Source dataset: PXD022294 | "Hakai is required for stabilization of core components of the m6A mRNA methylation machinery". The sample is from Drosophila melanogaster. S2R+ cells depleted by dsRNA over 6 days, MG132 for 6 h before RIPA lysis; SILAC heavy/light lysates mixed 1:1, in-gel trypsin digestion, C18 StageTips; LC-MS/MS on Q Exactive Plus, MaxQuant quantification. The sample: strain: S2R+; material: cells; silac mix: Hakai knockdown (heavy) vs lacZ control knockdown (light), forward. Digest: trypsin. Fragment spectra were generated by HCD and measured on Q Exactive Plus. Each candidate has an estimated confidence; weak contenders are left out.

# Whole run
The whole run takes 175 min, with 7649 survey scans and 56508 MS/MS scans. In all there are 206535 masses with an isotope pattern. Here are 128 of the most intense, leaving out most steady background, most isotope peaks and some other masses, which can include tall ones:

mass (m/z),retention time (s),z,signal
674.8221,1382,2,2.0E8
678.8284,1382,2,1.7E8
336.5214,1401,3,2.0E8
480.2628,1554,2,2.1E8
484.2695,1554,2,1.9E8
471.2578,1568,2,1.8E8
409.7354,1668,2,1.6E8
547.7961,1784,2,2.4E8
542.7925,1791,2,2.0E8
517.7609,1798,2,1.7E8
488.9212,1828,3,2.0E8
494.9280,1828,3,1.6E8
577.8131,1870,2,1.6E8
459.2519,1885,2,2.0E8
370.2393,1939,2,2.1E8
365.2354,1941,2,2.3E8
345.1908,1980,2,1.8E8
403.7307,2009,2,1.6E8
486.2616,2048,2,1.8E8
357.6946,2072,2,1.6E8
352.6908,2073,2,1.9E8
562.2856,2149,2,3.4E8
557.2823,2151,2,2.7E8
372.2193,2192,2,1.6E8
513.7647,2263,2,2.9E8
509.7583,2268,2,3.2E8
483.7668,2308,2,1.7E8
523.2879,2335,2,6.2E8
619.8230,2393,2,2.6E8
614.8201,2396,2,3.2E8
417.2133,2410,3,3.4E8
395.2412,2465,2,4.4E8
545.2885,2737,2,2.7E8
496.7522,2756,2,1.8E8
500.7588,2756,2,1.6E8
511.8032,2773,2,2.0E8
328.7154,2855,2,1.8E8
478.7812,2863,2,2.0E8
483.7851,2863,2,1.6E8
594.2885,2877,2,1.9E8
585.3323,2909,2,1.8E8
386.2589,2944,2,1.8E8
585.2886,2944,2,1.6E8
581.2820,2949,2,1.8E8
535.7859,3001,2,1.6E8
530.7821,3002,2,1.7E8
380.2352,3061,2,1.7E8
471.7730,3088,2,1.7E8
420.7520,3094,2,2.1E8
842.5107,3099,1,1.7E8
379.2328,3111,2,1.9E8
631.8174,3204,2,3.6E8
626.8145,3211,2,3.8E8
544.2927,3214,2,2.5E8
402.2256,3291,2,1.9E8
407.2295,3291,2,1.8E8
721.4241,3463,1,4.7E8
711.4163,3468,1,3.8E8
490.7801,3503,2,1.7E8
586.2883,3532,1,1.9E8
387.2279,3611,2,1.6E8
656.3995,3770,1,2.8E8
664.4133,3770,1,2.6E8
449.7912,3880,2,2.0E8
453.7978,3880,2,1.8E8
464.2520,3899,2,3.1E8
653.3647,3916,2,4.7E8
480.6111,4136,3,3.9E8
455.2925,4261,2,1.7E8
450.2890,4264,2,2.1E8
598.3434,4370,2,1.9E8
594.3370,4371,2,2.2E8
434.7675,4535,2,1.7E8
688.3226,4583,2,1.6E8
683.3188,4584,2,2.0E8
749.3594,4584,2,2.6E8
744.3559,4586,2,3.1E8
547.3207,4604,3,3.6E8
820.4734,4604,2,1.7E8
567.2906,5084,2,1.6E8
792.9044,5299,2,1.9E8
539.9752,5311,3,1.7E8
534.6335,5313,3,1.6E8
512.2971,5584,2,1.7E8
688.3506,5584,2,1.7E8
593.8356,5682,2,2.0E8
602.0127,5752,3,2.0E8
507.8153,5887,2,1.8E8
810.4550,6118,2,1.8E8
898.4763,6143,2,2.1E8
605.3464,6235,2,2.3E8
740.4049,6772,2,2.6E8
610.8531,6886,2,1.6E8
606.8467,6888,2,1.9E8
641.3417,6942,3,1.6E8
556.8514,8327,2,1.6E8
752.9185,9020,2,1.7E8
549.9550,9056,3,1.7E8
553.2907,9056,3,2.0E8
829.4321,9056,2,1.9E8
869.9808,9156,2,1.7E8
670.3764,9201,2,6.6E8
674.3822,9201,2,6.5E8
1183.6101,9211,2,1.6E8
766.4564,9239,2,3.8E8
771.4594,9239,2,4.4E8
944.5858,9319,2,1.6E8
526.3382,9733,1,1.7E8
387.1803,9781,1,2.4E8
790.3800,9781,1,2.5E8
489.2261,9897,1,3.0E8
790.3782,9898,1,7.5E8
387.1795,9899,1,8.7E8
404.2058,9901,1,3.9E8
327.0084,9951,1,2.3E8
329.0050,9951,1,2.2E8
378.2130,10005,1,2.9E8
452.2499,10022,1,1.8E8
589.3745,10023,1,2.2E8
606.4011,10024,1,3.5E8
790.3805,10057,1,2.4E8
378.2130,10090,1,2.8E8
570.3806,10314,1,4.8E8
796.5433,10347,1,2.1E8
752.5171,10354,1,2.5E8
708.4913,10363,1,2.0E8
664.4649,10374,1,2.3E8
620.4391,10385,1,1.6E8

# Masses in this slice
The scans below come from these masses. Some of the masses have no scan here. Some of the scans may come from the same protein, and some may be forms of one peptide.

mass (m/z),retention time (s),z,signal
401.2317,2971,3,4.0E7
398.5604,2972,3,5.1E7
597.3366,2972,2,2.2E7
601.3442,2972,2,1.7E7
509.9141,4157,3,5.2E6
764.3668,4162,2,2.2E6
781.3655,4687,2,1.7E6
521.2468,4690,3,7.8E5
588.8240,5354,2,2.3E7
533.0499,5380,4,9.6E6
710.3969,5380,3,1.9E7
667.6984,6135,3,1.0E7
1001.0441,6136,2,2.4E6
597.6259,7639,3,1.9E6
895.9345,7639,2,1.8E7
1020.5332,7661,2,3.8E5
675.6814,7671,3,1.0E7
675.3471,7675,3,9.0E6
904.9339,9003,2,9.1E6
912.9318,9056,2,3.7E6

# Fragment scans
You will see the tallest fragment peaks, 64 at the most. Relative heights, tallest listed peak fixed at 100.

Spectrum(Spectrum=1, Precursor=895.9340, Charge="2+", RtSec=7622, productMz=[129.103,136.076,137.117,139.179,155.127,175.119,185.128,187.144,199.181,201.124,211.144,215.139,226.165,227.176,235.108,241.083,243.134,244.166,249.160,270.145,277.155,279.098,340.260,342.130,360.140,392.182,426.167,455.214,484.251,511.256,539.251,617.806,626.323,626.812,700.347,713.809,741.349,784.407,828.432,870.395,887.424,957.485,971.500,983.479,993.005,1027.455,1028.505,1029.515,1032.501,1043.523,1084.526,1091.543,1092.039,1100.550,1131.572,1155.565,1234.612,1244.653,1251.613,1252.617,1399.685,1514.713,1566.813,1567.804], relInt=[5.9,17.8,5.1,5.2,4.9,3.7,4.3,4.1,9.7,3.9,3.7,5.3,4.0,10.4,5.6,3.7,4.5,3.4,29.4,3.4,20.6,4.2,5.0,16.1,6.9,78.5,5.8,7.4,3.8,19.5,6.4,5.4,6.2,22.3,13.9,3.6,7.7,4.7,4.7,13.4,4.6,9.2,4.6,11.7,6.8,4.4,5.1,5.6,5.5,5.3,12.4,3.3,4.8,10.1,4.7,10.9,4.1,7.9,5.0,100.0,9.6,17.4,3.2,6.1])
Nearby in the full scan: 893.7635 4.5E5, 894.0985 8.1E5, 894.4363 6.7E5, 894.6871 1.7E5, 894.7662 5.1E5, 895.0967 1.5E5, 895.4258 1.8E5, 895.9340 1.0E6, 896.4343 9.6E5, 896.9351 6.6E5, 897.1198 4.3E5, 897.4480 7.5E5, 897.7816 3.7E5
Suggested sequence: IYDFPATLEDAAEEAK(+8)
Reliability: firm, 99%
Assignments: 136.076 (imm(Y)), 137.117 (y1-18), 155.127 (y1), 187.144 (int(TL-28)), 215.139 (int(TL)), 226.165 (y2), 243.134 (int(LE)), 249.160 (a2), 270.145 (int(PAT)), 277.155 (b2), 279.098 (int(YD)), 392.182 (b3), 426.167 (int(YDF)), 484.251 (y4), 511.256 (a4), 539.251 (b4), 617.806 (y12-18^2), 626.323 (y6), 626.812 (y12^2), 700.347 (y13^2), 741.349 (y7), 870.395 (y8), 887.424 (p-17^2), 983.479 (y9), 1032.501 (b9-18), 1084.526 (y10), 1155.565 (y11), 1234.612 (y12-18), 1252.617 (y12), 1399.685 (y13), 1514.713 (y14)

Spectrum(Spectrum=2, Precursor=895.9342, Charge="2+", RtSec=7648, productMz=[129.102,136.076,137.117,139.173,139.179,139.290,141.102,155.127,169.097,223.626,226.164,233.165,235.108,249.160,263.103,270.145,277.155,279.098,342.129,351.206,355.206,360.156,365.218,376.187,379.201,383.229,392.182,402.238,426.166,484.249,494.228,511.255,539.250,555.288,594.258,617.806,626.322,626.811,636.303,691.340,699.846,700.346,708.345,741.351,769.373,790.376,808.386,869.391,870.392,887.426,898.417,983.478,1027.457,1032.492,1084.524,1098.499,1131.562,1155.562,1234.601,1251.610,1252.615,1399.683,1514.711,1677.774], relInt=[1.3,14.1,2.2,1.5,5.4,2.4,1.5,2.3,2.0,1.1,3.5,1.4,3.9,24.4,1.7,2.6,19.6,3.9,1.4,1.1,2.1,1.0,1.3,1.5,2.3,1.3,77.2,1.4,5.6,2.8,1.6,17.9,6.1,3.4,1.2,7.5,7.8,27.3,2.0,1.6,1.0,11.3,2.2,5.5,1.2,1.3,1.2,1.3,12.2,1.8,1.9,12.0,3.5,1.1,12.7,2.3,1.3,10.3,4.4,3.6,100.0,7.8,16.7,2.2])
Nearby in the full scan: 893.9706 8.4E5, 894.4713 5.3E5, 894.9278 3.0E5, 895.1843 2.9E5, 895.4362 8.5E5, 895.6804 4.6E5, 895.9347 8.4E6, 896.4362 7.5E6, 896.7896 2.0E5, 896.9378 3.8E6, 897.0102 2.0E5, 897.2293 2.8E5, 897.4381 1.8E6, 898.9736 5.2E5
The same precursor as scan 1 and at about the same time. The peaks in common include scan 1's y9, y10, y11, y12, y12^2, y13, y13^2 and y14.
Suggested sequence: IYDFPATLEDAAEEAK(+8)
Reliability: firm, 99%
Assignments: 136.076 (imm(Y)), 137.117 (y1-18), 141.102 (int(PA-28)), 155.127 (y1), 169.097 (int(PA)), 226.164 (y2), 235.108 (int(DF-28)), 249.160 (a2), 263.103 (int(DF)), 270.145 (int(PAT)), 277.155 (b2), 279.098 (int(YD)), 355.206 (y3), 360.156 (int(DFP)), 383.229 (int(PATL)), 392.182 (b3), 426.166 (int(YDF)), 484.249 (y4), 511.255 (a4), 539.250 (b4), 555.288 (y5), 617.806 (y12-18^2), 626.322 (y6), 626.811 (y12^2), 636.303 (b5), 691.340 (y13-18^2), 700.346 (y13^2), 741.351 (y7), 790.376 (b7-18), 808.386 (b7), 870.392 (y8), 887.426 (p-17^2), 983.478 (y9), 1084.524 (y10), 1155.562 (y11), 1234.601 (y12-18), 1252.615 (y12), 1399.683 (y13), 1514.711 (y14), 1677.774 (y15)

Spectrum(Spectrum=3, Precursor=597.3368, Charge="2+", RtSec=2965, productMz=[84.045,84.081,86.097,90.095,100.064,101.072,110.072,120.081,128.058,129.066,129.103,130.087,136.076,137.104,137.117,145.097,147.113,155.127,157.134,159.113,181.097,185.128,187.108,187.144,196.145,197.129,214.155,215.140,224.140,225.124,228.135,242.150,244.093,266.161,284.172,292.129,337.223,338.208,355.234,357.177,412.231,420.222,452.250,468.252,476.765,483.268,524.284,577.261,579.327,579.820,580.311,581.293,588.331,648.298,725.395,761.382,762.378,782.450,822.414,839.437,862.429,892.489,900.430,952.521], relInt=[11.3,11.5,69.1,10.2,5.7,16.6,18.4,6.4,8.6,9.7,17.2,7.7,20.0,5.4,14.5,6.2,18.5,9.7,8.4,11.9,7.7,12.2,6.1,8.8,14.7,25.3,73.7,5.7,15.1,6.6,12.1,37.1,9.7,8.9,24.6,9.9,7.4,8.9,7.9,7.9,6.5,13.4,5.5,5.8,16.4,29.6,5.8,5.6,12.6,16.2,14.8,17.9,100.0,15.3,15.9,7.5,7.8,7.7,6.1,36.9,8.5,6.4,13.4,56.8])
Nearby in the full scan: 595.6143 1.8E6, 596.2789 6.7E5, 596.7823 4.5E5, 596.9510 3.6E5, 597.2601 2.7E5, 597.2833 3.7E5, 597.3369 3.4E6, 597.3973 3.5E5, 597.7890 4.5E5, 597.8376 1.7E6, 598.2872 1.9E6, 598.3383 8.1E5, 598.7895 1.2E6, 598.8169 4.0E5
Suggested sequence: QILNEIAQHK
Reliability: firm, 99%
Assignments: 84.045 (imm(E-18)), 84.081 (imm(K-17)), 86.097 (imm(L/I)), 101.072 (a1), 110.072 (imm(H)), 129.103 (y1-18), 130.087 (y1-17), 147.113 (y1), 157.134 (int(IA-28)), 185.128 (int(IA)), 214.155 (a2), 224.140 (b2-18), 225.124 (b2-17), 228.135 (int(LN)), 242.150 (b2), 244.093 (int(NE)), 266.161 (y2-18), 284.172 (y2), 337.223 (b3-18), 338.208 (b3-17), 355.234 (b3), 357.177 (int(LNE)), 412.231 (y3), 420.222 (y7^2), 452.250 (b4-17), 468.252 (y8-17^2), 476.765 (y8^2), 483.268 (y4), 524.284 (b9^2), 579.327 (y5-17), 580.311 (b5-18), 581.293 (b5-17), 588.331 (p-18^2), 725.395 (y6), 822.414 (y7-17), 839.437 (y7), 892.489 (b8-18), 952.521 (y8)

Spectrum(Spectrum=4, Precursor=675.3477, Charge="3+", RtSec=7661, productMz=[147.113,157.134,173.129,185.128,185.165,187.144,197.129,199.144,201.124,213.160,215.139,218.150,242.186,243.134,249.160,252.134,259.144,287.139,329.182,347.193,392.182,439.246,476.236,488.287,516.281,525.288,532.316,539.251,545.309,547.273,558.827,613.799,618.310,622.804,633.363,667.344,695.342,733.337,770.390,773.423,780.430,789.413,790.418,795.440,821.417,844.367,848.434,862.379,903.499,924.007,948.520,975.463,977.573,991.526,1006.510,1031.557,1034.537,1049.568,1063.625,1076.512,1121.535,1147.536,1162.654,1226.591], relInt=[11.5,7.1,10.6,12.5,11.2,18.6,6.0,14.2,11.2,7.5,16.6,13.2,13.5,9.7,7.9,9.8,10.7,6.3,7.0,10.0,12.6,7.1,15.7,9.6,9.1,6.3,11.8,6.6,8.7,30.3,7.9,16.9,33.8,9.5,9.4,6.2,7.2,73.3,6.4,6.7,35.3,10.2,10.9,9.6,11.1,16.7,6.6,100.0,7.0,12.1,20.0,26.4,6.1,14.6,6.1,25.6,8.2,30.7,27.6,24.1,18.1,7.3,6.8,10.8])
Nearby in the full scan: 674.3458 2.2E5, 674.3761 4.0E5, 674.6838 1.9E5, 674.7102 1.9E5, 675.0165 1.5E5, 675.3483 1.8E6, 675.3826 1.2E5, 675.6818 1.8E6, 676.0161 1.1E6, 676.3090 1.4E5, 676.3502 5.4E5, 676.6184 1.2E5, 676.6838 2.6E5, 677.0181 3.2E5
Suggested sequence: IKIYDFPATLEDAAEEAK
Reliability: firm, 99%
Assignments: 147.113 (y1), 187.144 (int(TL-28)), 197.129 (int(TL-18)), 201.124 (y2-17), 215.139 (int(TL)), 218.150 (y2), 242.186 (b2), 243.134 (int(LE)), 329.182 (y3-18), 347.193 (y3), 392.182 (int(IYD)), 439.246 (b7^2), 476.236 (y4), 516.281 (b9-18^2), 525.288 (b9^2), 539.251 (int(IYDF)), 547.273 (y5), 613.799 (y12-18^2), 618.310 (y6), 622.804 (y12^2), 633.363 (b5), 733.337 (y7), 780.430 (b6), 844.367 (y8-18), 862.379 (y8), 948.520 (b8), 975.463 (y9), 1031.557 (b9-18), 1049.568 (b9), 1076.512 (y10), 1162.654 (b10), 1226.591 (y12-18)

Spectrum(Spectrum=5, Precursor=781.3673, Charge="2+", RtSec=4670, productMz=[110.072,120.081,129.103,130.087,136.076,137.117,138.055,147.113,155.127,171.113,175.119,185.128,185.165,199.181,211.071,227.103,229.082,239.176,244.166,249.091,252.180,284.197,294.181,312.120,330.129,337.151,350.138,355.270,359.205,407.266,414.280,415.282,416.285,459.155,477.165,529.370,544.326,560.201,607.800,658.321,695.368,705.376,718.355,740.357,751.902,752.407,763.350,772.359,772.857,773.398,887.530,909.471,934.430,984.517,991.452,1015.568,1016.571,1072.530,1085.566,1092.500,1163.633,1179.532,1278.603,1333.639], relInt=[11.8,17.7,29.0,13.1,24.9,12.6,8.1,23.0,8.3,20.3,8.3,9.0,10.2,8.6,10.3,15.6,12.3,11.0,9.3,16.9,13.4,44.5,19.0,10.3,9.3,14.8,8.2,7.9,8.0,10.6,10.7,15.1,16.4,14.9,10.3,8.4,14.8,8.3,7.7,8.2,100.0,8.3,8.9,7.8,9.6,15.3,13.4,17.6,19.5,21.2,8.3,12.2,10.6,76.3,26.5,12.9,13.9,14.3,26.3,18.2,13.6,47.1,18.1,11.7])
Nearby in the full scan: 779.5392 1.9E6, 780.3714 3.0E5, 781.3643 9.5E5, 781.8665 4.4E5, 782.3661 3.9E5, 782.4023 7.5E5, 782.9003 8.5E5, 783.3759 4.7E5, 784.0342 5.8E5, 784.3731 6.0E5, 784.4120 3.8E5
Suggested sequence: (ac)-ADTM(ox)TPDEVHLFK
Reliability: good, 85%
Not ruled out: anything else (speculative, 15%)
Assignments: 110.072 (imm(H)), 120.081 (imm(F)), 129.103 (y1-18), 130.087 (y1-17), 147.113 (y1), 211.071 (b2-18), 229.082 (b2), 294.181 (y2), 312.120 (b3-18), 330.129 (b3), 350.138 (int(TM(ox)T)), 407.266 (y3), 459.155 (b4-18), 477.165 (b4), 544.326 (y4), 560.201 (b5-18), 607.800 (y10-18^2), 658.321 (y11-18^2), 772.359 (p-18^2), 772.857 (p-17^2), 984.517 (y8), 1085.566 (y9), 1333.639 (y11)

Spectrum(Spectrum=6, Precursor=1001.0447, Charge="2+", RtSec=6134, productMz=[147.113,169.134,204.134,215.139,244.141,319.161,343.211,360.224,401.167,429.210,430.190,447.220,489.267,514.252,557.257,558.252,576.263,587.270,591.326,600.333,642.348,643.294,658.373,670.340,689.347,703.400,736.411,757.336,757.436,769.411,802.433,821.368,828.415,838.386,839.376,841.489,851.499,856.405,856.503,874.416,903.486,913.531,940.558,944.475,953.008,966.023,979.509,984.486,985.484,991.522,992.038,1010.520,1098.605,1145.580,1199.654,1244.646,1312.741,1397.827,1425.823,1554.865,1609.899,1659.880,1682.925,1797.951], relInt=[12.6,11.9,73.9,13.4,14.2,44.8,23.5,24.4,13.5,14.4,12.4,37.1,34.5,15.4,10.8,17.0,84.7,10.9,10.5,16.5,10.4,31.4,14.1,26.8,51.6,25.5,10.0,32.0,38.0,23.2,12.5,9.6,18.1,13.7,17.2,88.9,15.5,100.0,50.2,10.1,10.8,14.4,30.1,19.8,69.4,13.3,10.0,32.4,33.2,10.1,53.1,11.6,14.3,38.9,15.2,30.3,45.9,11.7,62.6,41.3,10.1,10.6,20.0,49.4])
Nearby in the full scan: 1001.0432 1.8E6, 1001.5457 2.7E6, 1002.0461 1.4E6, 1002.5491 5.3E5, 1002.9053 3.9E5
Suggested sequence: SRVPFAVVGANTIIEQDGK
Reliability: firm, 99%
Assignments: 147.113 (y1), 204.134 (y2), 215.139 (int(TI)), 244.141 (b2), 319.161 (y3), 343.211 (b3), 429.210 (y4-18), 430.190 (y4-17), 447.220 (y4), 558.252 (y5-18), 576.263 (y5), 591.326 (b12-18^2), 600.333 (b12^2), 658.373 (b6), 689.347 (y6), 757.436 (b7), 802.433 (y7), 856.503 (b8), 903.486 (y8), 913.531 (b9), 992.038 (p-18^2), 1098.605 (b11), 1145.580 (y11), 1199.654 (b12), 1244.646 (y12), 1312.741 (b13), 1397.827 (a14), 1425.823 (b14), 1554.865 (b15), 1682.925 (b16), 1797.951 (b17)

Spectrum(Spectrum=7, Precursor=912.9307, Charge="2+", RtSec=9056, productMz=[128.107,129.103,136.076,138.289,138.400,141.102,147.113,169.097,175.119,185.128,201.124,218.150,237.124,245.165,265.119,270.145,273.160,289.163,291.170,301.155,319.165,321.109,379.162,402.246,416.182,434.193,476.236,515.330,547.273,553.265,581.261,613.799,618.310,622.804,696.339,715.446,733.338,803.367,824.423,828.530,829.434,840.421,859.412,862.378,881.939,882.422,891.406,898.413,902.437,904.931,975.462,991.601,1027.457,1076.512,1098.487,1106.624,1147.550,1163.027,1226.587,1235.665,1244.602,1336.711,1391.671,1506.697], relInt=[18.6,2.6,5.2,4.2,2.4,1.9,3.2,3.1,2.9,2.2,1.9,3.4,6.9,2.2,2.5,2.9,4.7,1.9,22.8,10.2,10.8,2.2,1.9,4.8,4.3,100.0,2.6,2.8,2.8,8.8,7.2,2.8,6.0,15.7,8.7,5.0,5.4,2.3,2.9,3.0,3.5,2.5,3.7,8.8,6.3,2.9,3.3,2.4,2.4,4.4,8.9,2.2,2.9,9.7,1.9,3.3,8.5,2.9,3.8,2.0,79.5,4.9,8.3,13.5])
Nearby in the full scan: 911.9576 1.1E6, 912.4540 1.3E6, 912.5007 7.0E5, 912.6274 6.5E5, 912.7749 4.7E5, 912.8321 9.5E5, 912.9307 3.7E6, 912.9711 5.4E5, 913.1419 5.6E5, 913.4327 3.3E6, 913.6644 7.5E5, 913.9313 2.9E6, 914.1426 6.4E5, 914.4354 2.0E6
Compared with scan 4, this peptide measures about 199.17 Da lighter. The peaks in common include that scan's y4, y5, y6, y7, y8, y9, y10 and y12^2. Shifted by that mass: scan 4's b5 to 434.193 (b3 here), b6 to 581.261 (b4 here).
Suggested sequence: (ac)-IYDFPATLEDAAEEAK
Reliability: fair, 70%
Not ruled out: anything else (speculative, 30%)
Assignments: 128.107 (a1), 129.103 (y1-18), 136.076 (imm(Y)), 141.102 (int(PA-28)), 147.113 (y1), 169.097 (int(PA)), 201.124 (y2-17), 218.150 (y2), 270.145 (int(PAT)), 291.170 (a2), 301.155 (b2-18), 319.165 (b2), 416.182 (b3-18), 434.193 (b3), 476.236 (y4), 547.273 (y5), 553.265 (a4), 581.261 (b4), 613.799 (y12-18^2), 618.310 (y6), 622.804 (y12^2), 696.339 (y13^2), 733.338 (y7), 862.378 (y8), 975.462 (y9), 1076.512 (y10), 1147.550 (y11), 1226.587 (y12-18), 1244.602 (y12), 1391.671 (y13), 1506.697 (y14)

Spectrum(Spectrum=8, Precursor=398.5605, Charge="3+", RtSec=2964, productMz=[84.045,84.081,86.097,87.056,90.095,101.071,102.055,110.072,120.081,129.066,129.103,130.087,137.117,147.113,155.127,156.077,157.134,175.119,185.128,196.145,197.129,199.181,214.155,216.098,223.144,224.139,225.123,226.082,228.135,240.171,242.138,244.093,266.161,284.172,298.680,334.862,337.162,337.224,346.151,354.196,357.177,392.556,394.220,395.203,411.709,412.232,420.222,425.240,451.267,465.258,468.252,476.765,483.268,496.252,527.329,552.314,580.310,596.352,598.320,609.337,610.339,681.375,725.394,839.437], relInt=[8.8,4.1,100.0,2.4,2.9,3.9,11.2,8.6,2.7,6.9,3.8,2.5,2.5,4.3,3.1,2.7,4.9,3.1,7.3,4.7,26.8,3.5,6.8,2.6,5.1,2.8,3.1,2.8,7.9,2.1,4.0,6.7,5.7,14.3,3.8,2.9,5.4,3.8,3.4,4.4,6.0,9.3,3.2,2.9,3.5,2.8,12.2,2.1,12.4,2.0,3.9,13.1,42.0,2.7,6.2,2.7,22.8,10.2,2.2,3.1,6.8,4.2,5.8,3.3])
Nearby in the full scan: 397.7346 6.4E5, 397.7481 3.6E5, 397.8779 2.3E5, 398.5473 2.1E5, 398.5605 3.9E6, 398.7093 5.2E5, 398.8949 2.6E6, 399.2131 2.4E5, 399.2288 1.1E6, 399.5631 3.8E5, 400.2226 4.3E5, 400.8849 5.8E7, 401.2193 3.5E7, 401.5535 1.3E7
Same neutral mass as scan 3, at another charge and at about the same time. The peaks in common include scan 3's y1, y2, y3, y4, y6, y7, y7^2 and y8^2.
Suggested sequence: QILNEIAQHK
Reliability: firm, 99%
Assignments: 84.045 (imm(E-18)), 84.081 (imm(K-17)), 86.097 (imm(L/I)), 87.056 (imm(N)), 101.071 (a1), 102.055 (imm(E)), 110.072 (imm(H)), 129.103 (y1-18), 130.087 (y1-17), 147.113 (y1), 157.134 (int(IA-28)), 185.128 (int(IA)), 214.155 (a2), 216.098 (int(NE-28)), 224.139 (b2-18), 225.123 (b2-17), 226.082 (int(NE-18)), 228.135 (int(LN)), 242.138 (y4^2), 244.093 (int(NE)), 266.161 (y2-18), 284.172 (y2), 298.680 (y5^2), 337.162 (int(AQH)), 337.224 (b3-18), 354.196 (y6-18^2), 357.177 (int(LNE)), 392.556 (p-18^3), 394.220 (y3-18), 395.203 (y3-17), 411.709 (y7-17^2), 412.232 (y3), 420.222 (y7^2), 451.267 (b4-18), 465.258 (y4-18), 468.252 (y8-17^2), 476.765 (y8^2), 483.268 (y4), 580.310 (b5-18), 596.352 (y5), 598.320 (b5), 725.394 (y6), 839.437 (y7)

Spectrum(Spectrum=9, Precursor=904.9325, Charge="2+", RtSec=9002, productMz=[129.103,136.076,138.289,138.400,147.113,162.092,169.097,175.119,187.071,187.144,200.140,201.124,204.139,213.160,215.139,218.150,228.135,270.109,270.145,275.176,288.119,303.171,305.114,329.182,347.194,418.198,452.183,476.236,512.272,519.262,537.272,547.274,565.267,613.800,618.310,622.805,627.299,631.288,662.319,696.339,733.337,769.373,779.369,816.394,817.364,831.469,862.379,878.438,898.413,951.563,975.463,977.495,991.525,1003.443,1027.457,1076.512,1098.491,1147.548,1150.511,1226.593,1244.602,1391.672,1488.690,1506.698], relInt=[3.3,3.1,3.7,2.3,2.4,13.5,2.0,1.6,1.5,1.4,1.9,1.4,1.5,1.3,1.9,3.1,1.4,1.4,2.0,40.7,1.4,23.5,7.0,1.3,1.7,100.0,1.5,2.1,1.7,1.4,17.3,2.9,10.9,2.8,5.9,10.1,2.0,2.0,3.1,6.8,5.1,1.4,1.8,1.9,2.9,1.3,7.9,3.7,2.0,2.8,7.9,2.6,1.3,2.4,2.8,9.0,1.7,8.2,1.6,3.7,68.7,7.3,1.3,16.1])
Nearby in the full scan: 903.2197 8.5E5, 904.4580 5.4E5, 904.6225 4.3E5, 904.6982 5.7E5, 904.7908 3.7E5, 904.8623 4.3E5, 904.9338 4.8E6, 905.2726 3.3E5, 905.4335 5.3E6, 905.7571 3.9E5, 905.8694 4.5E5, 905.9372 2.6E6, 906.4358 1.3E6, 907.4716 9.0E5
Compared with scan 4, the neutral mass is about 215.17 Da lighter. Recurring here: that scan's y3, y4, y5, y6, y7, y8, y9 and y12^2. Moved by the same mass: that scan's b5 to 418.198 (b3 here), b6 to 565.267 (b4 here).
Suggested sequence: (+26)-IYDFPATLEDAAEEAK
Reliability: fair, 75%
Not ruled out: anything else (speculative, 25%)
Assignments: 129.103 (y1-18), 136.076 (imm(Y)), 147.113 (y1), 169.097 (int(PA)), 187.071 (int(DA)), 187.144 (int(TL-28)), 200.140 (y2-18), 201.124 (y2-17), 215.139 (int(TL)), 218.150 (y2), 270.145 (int(PAT)), 275.176 (a2), 303.171 (b2), 329.182 (y3-18), 347.194 (y3), 418.198 (b3), 476.236 (y4), 512.272 (int(PATLE)), 537.272 (a4), 547.274 (y5), 565.267 (b4), 613.800 (y12-18^2), 618.310 (y6), 622.805 (y12^2), 627.299 (int(PATLED)), 662.319 (b5), 696.339 (y13^2), 733.337 (y7), 816.394 (b7-18), 862.379 (y8), 975.463 (y9), 1147.548 (y11), 1226.593 (y12-18), 1244.602 (y12), 1391.672 (y13), 1488.690 (y14-18), 1506.698 (y14)

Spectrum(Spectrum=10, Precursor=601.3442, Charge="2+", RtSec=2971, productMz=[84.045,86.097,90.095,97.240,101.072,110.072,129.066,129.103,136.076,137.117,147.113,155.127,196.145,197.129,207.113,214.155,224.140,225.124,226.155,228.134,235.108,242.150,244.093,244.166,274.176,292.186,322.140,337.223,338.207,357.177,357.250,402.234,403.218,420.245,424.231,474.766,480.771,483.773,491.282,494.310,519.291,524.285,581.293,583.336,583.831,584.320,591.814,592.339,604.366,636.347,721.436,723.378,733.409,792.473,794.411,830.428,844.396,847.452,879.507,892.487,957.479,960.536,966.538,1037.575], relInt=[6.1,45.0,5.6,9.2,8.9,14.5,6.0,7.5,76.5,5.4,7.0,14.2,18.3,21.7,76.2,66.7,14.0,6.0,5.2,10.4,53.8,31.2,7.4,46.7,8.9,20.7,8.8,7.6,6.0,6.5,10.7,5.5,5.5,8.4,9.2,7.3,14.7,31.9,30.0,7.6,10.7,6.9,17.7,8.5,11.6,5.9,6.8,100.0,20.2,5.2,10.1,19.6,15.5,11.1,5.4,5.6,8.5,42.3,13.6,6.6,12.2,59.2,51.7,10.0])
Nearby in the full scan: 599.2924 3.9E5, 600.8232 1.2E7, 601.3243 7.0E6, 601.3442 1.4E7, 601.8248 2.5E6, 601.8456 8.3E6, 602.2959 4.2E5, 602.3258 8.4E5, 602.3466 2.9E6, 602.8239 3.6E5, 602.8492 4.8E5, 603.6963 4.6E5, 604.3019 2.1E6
Against scan 8, the neutral mass is about 8.01 Da heavier. Shifted by that mass: that scan's y1 to 155.127, y2 to 292.186, y3 to 420.245, y4 to 491.282, y5 to 604.366.
Suggested sequence: QILNEIAQHK(+8)
Reliability: firm, 99%
Assignments: 84.045 (imm(E-18)), 86.097 (imm(L/I)), 101.072 (a1), 110.072 (imm(H)), 137.117 (y1-18), 155.127 (y1), 214.155 (a2), 224.140 (b2-18), 225.124 (b2-17), 228.134 (int(LN)), 242.150 (b2), 244.093 (int(NE)), 274.176 (y2-18), 292.186 (y2), 337.223 (b3-18), 338.207 (b3-17), 357.177 (int(LNE)), 402.234 (y3-18), 403.218 (y3-17), 420.245 (y3), 424.231 (y7^2), 480.771 (y8^2), 491.282 (y4), 524.285 (b9^2), 581.293 (b5-17), 592.339 (p-18^2), 604.366 (y5), 733.409 (y6), 830.428 (y7-17), 847.452 (y7), 892.487 (b8-18), 960.536 (y8)

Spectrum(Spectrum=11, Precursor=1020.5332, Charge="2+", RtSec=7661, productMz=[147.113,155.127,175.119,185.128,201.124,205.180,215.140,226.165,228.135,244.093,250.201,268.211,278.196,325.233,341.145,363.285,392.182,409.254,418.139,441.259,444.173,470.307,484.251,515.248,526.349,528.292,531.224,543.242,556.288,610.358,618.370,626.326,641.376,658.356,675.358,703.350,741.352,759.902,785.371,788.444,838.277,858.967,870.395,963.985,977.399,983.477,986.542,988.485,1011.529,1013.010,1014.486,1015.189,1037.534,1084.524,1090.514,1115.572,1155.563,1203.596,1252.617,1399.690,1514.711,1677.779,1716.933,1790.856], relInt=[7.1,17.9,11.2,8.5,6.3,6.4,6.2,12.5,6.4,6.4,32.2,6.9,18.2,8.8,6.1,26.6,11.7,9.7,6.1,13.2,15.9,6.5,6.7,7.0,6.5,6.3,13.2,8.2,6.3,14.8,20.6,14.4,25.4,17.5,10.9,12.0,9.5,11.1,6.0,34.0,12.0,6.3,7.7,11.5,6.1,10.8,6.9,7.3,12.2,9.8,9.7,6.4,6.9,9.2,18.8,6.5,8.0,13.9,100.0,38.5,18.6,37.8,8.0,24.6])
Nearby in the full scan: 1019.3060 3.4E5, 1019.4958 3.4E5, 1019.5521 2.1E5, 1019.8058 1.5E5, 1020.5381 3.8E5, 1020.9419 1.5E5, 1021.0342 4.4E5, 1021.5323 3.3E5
Relative to scan 2, the neutral mass is about 249.20 Da heavier. Recurring here: scan 2's y8, y9, y10, y11, y12, y13, y14 and y15. Moved by the same mass: that scan's b2 to 526.349 (b4 here), b3 to 641.376 (b5 here), b4 to 788.444 (b6 here).
Suggested sequence: IK(+8)IYDFPATLEDAAEEAK(+8)
Reliability: firm, 99%
Assignments: 155.127 (y1), 215.140 (int(TL)), 226.165 (y2), 250.201 (b2), 363.285 (b3), 392.182 (int(IYD)), 484.251 (y4), 526.349 (b4), 528.292 (int(K(+8)IYD)), 626.326 (y6), 641.376 (b5), 741.352 (y7), 788.444 (b6), 870.395 (y8), 963.985 (y17^2), 983.477 (y9), 1011.529 (p-18^2), 1084.524 (y10), 1155.563 (y11), 1252.617 (y12), 1399.690 (y13), 1514.711 (y14), 1677.779 (y15), 1790.856 (y16)

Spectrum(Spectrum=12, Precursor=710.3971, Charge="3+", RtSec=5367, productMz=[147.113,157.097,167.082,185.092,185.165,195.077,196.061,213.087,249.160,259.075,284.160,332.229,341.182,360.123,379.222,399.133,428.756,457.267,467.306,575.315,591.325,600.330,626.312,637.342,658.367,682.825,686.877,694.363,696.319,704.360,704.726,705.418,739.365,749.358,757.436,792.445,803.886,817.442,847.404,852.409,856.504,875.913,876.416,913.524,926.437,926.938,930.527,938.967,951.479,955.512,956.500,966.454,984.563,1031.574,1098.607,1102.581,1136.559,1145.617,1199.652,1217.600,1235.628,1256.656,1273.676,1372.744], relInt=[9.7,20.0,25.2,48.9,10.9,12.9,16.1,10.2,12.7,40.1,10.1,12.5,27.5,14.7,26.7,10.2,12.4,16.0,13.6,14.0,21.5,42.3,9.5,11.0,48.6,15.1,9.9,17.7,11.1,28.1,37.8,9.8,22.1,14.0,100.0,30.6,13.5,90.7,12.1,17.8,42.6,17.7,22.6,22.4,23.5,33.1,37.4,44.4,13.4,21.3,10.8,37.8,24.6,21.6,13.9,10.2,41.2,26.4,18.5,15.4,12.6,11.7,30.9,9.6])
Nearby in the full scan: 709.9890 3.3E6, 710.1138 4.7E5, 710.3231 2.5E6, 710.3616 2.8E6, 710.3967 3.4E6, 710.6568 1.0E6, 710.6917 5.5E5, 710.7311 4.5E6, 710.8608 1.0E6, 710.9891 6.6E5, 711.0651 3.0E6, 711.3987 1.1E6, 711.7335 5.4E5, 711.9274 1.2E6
Compared with scan 6, this peptide measures about 128.09 Da heavier. Shared peaks include that scan's b6, b7, b8, b9, b11, b12, b12^2 and y1. Moved by the same mass: scan 6's y2 to 332.229 (y3 here), y4 to 575.315 (y5 here), y5 to 704.360 (y6 here), y6 to 817.442 (y7 here), y7 to 930.527 (y8 here).
Suggested sequence: SRVPFAVVGANTIIEQDGKK
Reliability: firm, 99%
Assignments: 147.113 (y1), 157.097 (int(VG)), 332.229 (y3), 379.222 (b7^2), 428.756 (b8^2), 457.267 (b9^2), 575.315 (y5), 591.325 (b12-18^2), 600.330 (b12^2), 637.342 (y12^2), 658.367 (b6), 686.877 (y13^2), 704.360 (y6), 704.726 (p-17^3), 757.436 (b7), 817.442 (y7), 856.504 (b8), 913.524 (b9), 930.527 (y8), 984.563 (b10), 1031.574 (y9), 1098.607 (b11), 1145.617 (y10), 1199.652 (b12), 1256.656 (y12-17), 1273.676 (y12), 1372.744 (y13)

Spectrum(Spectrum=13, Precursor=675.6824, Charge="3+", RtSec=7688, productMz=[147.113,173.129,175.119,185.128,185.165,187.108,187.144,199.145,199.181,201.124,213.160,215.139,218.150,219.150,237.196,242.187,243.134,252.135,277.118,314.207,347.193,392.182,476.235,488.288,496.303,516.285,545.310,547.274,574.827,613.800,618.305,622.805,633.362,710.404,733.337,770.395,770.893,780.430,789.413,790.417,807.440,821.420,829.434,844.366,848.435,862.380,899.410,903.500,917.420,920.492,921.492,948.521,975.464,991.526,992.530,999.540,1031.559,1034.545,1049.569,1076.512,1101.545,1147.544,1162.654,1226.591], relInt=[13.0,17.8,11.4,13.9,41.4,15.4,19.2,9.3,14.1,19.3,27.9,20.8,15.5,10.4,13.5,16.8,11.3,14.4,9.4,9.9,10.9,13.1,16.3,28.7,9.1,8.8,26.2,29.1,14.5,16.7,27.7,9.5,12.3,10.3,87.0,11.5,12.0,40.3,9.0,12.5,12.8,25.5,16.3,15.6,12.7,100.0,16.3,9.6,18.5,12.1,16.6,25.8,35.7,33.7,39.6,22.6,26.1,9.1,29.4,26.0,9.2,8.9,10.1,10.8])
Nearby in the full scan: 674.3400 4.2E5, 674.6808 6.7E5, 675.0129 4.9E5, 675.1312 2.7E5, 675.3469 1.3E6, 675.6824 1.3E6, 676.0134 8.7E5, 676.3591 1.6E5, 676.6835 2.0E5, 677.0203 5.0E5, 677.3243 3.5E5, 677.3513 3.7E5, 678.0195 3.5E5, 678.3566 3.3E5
Suggested sequence: IKIYDFPATLEDAAEEAK selected as M+1
Reliability: firm, 99%
Assignments: 147.113 (y1), 187.144 (int(TL-28)), 201.124 (y2-17), 215.139 (int(TL)), 218.150 (y2), 242.187 (b2), 243.134 (int(LE)), 347.193 (y3), 392.182 (int(IYD)), 476.235 (y4), 516.285 (b9-18^2), 547.274 (y5), 613.800 (y12-18^2), 618.305 (y6), 622.805 (y12^2), 633.362 (b5), 733.337 (y7), 780.430 (b6), 844.366 (y8-18), 862.380 (y8), 948.521 (b8), 975.464 (y9), 1031.559 (b9-18), 1049.569 (b9), 1076.512 (y10), 1147.544 (y11), 1162.654 (b10), 1226.591 (y12-18)

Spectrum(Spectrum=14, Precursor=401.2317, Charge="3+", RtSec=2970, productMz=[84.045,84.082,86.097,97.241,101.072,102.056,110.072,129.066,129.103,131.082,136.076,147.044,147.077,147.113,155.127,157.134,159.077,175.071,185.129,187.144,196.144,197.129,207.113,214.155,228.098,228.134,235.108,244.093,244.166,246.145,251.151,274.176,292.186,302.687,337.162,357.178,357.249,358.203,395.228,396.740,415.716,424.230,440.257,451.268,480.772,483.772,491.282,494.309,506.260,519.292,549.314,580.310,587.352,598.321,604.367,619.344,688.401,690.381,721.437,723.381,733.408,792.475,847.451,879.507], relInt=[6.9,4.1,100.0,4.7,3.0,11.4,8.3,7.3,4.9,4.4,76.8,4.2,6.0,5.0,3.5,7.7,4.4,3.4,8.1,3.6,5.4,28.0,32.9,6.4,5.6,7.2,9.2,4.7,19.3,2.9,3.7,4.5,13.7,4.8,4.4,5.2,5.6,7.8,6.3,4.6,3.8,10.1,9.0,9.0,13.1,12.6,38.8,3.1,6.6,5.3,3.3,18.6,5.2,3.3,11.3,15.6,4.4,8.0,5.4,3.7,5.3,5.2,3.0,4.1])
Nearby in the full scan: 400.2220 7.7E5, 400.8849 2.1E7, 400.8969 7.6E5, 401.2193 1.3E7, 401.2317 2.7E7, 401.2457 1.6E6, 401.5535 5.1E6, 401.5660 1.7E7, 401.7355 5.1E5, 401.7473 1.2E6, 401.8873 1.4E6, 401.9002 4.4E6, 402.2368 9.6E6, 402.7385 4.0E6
Same neutral mass as scan 10, at another charge and at about the same time. Shared peaks include that scan's y1, y2, y4, y5, y6, y7, y7^2 and y8^2.
Suggested sequence: QILNEIAQHK(+8)
Reliability: firm, 99%
Assignments: 84.045 (imm(E-18)), 86.097 (imm(L/I)), 101.072 (a1), 102.056 (imm(E)), 110.072 (imm(H)), 155.127 (y1), 157.134 (int(IA-28)), 185.129 (int(IA)), 214.155 (a2), 228.134 (int(LN)), 244.093 (int(NE)), 246.145 (y4^2), 274.176 (y2-18), 292.186 (y2), 302.687 (y5^2), 337.162 (int(AQH)), 357.178 (int(LNE)), 358.203 (y6-18^2), 395.228 (p-18^3), 415.716 (y7-17^2), 424.230 (y7^2), 451.268 (b4-18), 480.772 (y8^2), 491.282 (y4), 580.310 (b5-18), 598.321 (b5), 604.367 (y5), 733.408 (y6), 847.451 (y7)

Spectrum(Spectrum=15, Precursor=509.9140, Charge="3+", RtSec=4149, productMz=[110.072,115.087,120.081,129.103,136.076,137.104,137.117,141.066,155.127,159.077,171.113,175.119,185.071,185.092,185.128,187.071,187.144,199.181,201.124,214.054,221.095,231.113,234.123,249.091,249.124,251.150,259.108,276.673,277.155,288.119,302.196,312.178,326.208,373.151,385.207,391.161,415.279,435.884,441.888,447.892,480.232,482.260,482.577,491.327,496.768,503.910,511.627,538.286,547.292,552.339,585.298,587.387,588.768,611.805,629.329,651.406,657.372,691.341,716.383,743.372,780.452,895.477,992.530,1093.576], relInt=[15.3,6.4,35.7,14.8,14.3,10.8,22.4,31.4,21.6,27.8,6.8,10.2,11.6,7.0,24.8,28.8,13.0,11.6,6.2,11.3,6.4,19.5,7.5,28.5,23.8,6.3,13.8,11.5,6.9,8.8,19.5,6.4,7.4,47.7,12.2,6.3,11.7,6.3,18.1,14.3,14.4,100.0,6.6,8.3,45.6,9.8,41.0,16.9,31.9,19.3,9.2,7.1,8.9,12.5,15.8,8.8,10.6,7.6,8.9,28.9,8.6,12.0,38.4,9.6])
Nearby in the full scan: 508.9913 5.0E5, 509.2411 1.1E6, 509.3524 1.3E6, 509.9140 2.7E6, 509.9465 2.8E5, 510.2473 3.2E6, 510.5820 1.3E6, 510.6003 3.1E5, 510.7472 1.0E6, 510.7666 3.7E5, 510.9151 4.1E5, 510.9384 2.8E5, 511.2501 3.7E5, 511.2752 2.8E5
Suggested sequence: ADTM(ox)TPDEVHLFK(+8)
Reliability: firm, 99%
Assignments: 110.072 (imm(H)), 120.081 (imm(F)), 137.117 (y1-18), 155.127 (y1), 159.077 (a2), 187.071 (b2), 276.673 (y4^2), 288.119 (b3), 302.196 (y2), 326.208 (y5^2), 415.279 (y3), 447.892 (y11^3), 496.768 (y8^2), 503.910 (p-18^3), 538.286 (y9-18^2), 547.292 (y9^2), 552.339 (y4), 611.805 (y10-18^2), 651.406 (y5), 691.341 (int(PDEVHL)), 780.452 (y6), 895.477 (y7), 992.530 (y8), 1093.576 (y9)

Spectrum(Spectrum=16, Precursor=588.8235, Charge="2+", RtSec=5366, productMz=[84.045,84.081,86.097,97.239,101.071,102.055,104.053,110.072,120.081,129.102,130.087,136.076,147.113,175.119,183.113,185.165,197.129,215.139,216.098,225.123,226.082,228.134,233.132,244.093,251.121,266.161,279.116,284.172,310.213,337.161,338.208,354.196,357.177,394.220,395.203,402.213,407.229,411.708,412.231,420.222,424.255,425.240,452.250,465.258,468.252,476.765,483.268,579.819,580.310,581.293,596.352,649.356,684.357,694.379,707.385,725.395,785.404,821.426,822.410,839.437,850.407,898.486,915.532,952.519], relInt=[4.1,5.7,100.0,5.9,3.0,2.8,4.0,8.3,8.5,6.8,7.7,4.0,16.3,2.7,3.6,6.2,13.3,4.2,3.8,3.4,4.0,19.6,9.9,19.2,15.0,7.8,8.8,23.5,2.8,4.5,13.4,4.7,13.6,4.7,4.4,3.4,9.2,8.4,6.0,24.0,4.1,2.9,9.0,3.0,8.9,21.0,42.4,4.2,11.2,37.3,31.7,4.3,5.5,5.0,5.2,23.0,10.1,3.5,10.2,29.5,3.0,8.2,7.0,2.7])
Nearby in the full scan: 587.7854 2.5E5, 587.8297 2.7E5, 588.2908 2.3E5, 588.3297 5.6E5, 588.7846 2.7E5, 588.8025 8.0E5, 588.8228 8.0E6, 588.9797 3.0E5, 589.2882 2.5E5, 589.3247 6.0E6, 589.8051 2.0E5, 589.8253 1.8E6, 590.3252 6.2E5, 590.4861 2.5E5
Against scan 3, the neutral mass is about 17.03 Da lighter. Shared peaks include scan 3's y2, y3, y4, y6, y7, y7^2, y8 and y8^2. Moved by the same mass: that scan's b2 to 225.123, b3 to 338.208.
Suggested sequence: (pyro)-QILNEIAQHK
Reliability: firm, 99%
Assignments: 84.045 (a1), 84.081 (imm(K-17)), 86.097 (imm(L/I)), 101.071 (imm(Q)), 102.055 (imm(E)), 110.072 (imm(H)), 129.102 (y1-18), 130.087 (y1-17), 147.113 (y1), 197.129 (a2), 216.098 (int(NE-28)), 225.123 (b2), 226.082 (int(NE-18)), 228.134 (int(LN)), 244.093 (int(NE)), 266.161 (y2-18), 284.172 (y2), 310.213 (a3), 337.161 (int(AQH)), 338.208 (b3), 354.196 (y6-18^2), 357.177 (int(LNE)), 394.220 (y3-18), 395.203 (y3-17), 411.708 (y7-17^2), 412.231 (y3), 420.222 (y7^2), 424.255 (a4), 452.250 (b4), 465.258 (y4-18), 468.252 (y8-17^2), 476.765 (y8^2), 483.268 (y4), 579.819 (p-18^2), 580.310 (p-17^2), 581.293 (b5), 596.352 (y5), 694.379 (b6), 707.385 (y6-18), 725.395 (y6), 821.426 (y7-18), 822.410 (y7-17), 839.437 (y7), 952.519 (y8)

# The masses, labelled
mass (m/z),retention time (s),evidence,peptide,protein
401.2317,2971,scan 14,QILNEIAQHK(+8),pnut
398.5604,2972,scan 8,QILNEIAQHK,pnut
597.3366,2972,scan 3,QILNEIAQHK,pnut
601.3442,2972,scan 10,QILNEIAQHK(+8),pnut
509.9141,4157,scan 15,ADTM(ox)TPDEVHLFK(+8),pnut
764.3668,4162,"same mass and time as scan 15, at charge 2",ADTM(ox)TPDEVHLFK(+8),pnut
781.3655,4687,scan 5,(ac)-ADTM(ox)TPDEVHLFK,pnut
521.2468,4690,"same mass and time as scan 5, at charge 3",(ac)-ADTM(ox)TPDEVHLFK,pnut
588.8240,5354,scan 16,(pyro)-QILNEIAQHK,pnut
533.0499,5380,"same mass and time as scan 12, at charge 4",SRVPFAVVGANTIIEQDGKK,pnut
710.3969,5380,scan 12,SRVPFAVVGANTIIEQDGKK,pnut
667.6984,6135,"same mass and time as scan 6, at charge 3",SRVPFAVVGANTIIEQDGK,pnut
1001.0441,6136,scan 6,SRVPFAVVGANTIIEQDGK,pnut
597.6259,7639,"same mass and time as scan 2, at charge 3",IYDFPATLEDAAEEAK(+8),pnut
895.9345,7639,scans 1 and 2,IYDFPATLEDAAEEAK(+8),pnut
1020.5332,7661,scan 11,IK(+8)IYDFPATLEDAAEEAK(+8),pnut
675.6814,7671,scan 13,IKIYDFPATLEDAAEEAK selected as M+1,pnut
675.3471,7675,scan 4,IKIYDFPATLEDAAEEAK,pnut
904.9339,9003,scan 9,(+26)-IYDFPATLEDAAEEAK (uncertain),"pnut, if the peptide is right"
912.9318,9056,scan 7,(ac)-IYDFPATLEDAAEEAK (uncertain),"pnut, if the peptide is right"

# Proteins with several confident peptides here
- Scans 1, 2, 3, 4, 5, 6, 8, 10, 11, 12, 13, 14, 15 and 16: 6 peptides of Protein peanut (pnut, P40797). These scans cover residues 289-301, 303-330 and 337-356 of its 539 residues. Scans 7 and 9 may belong here too.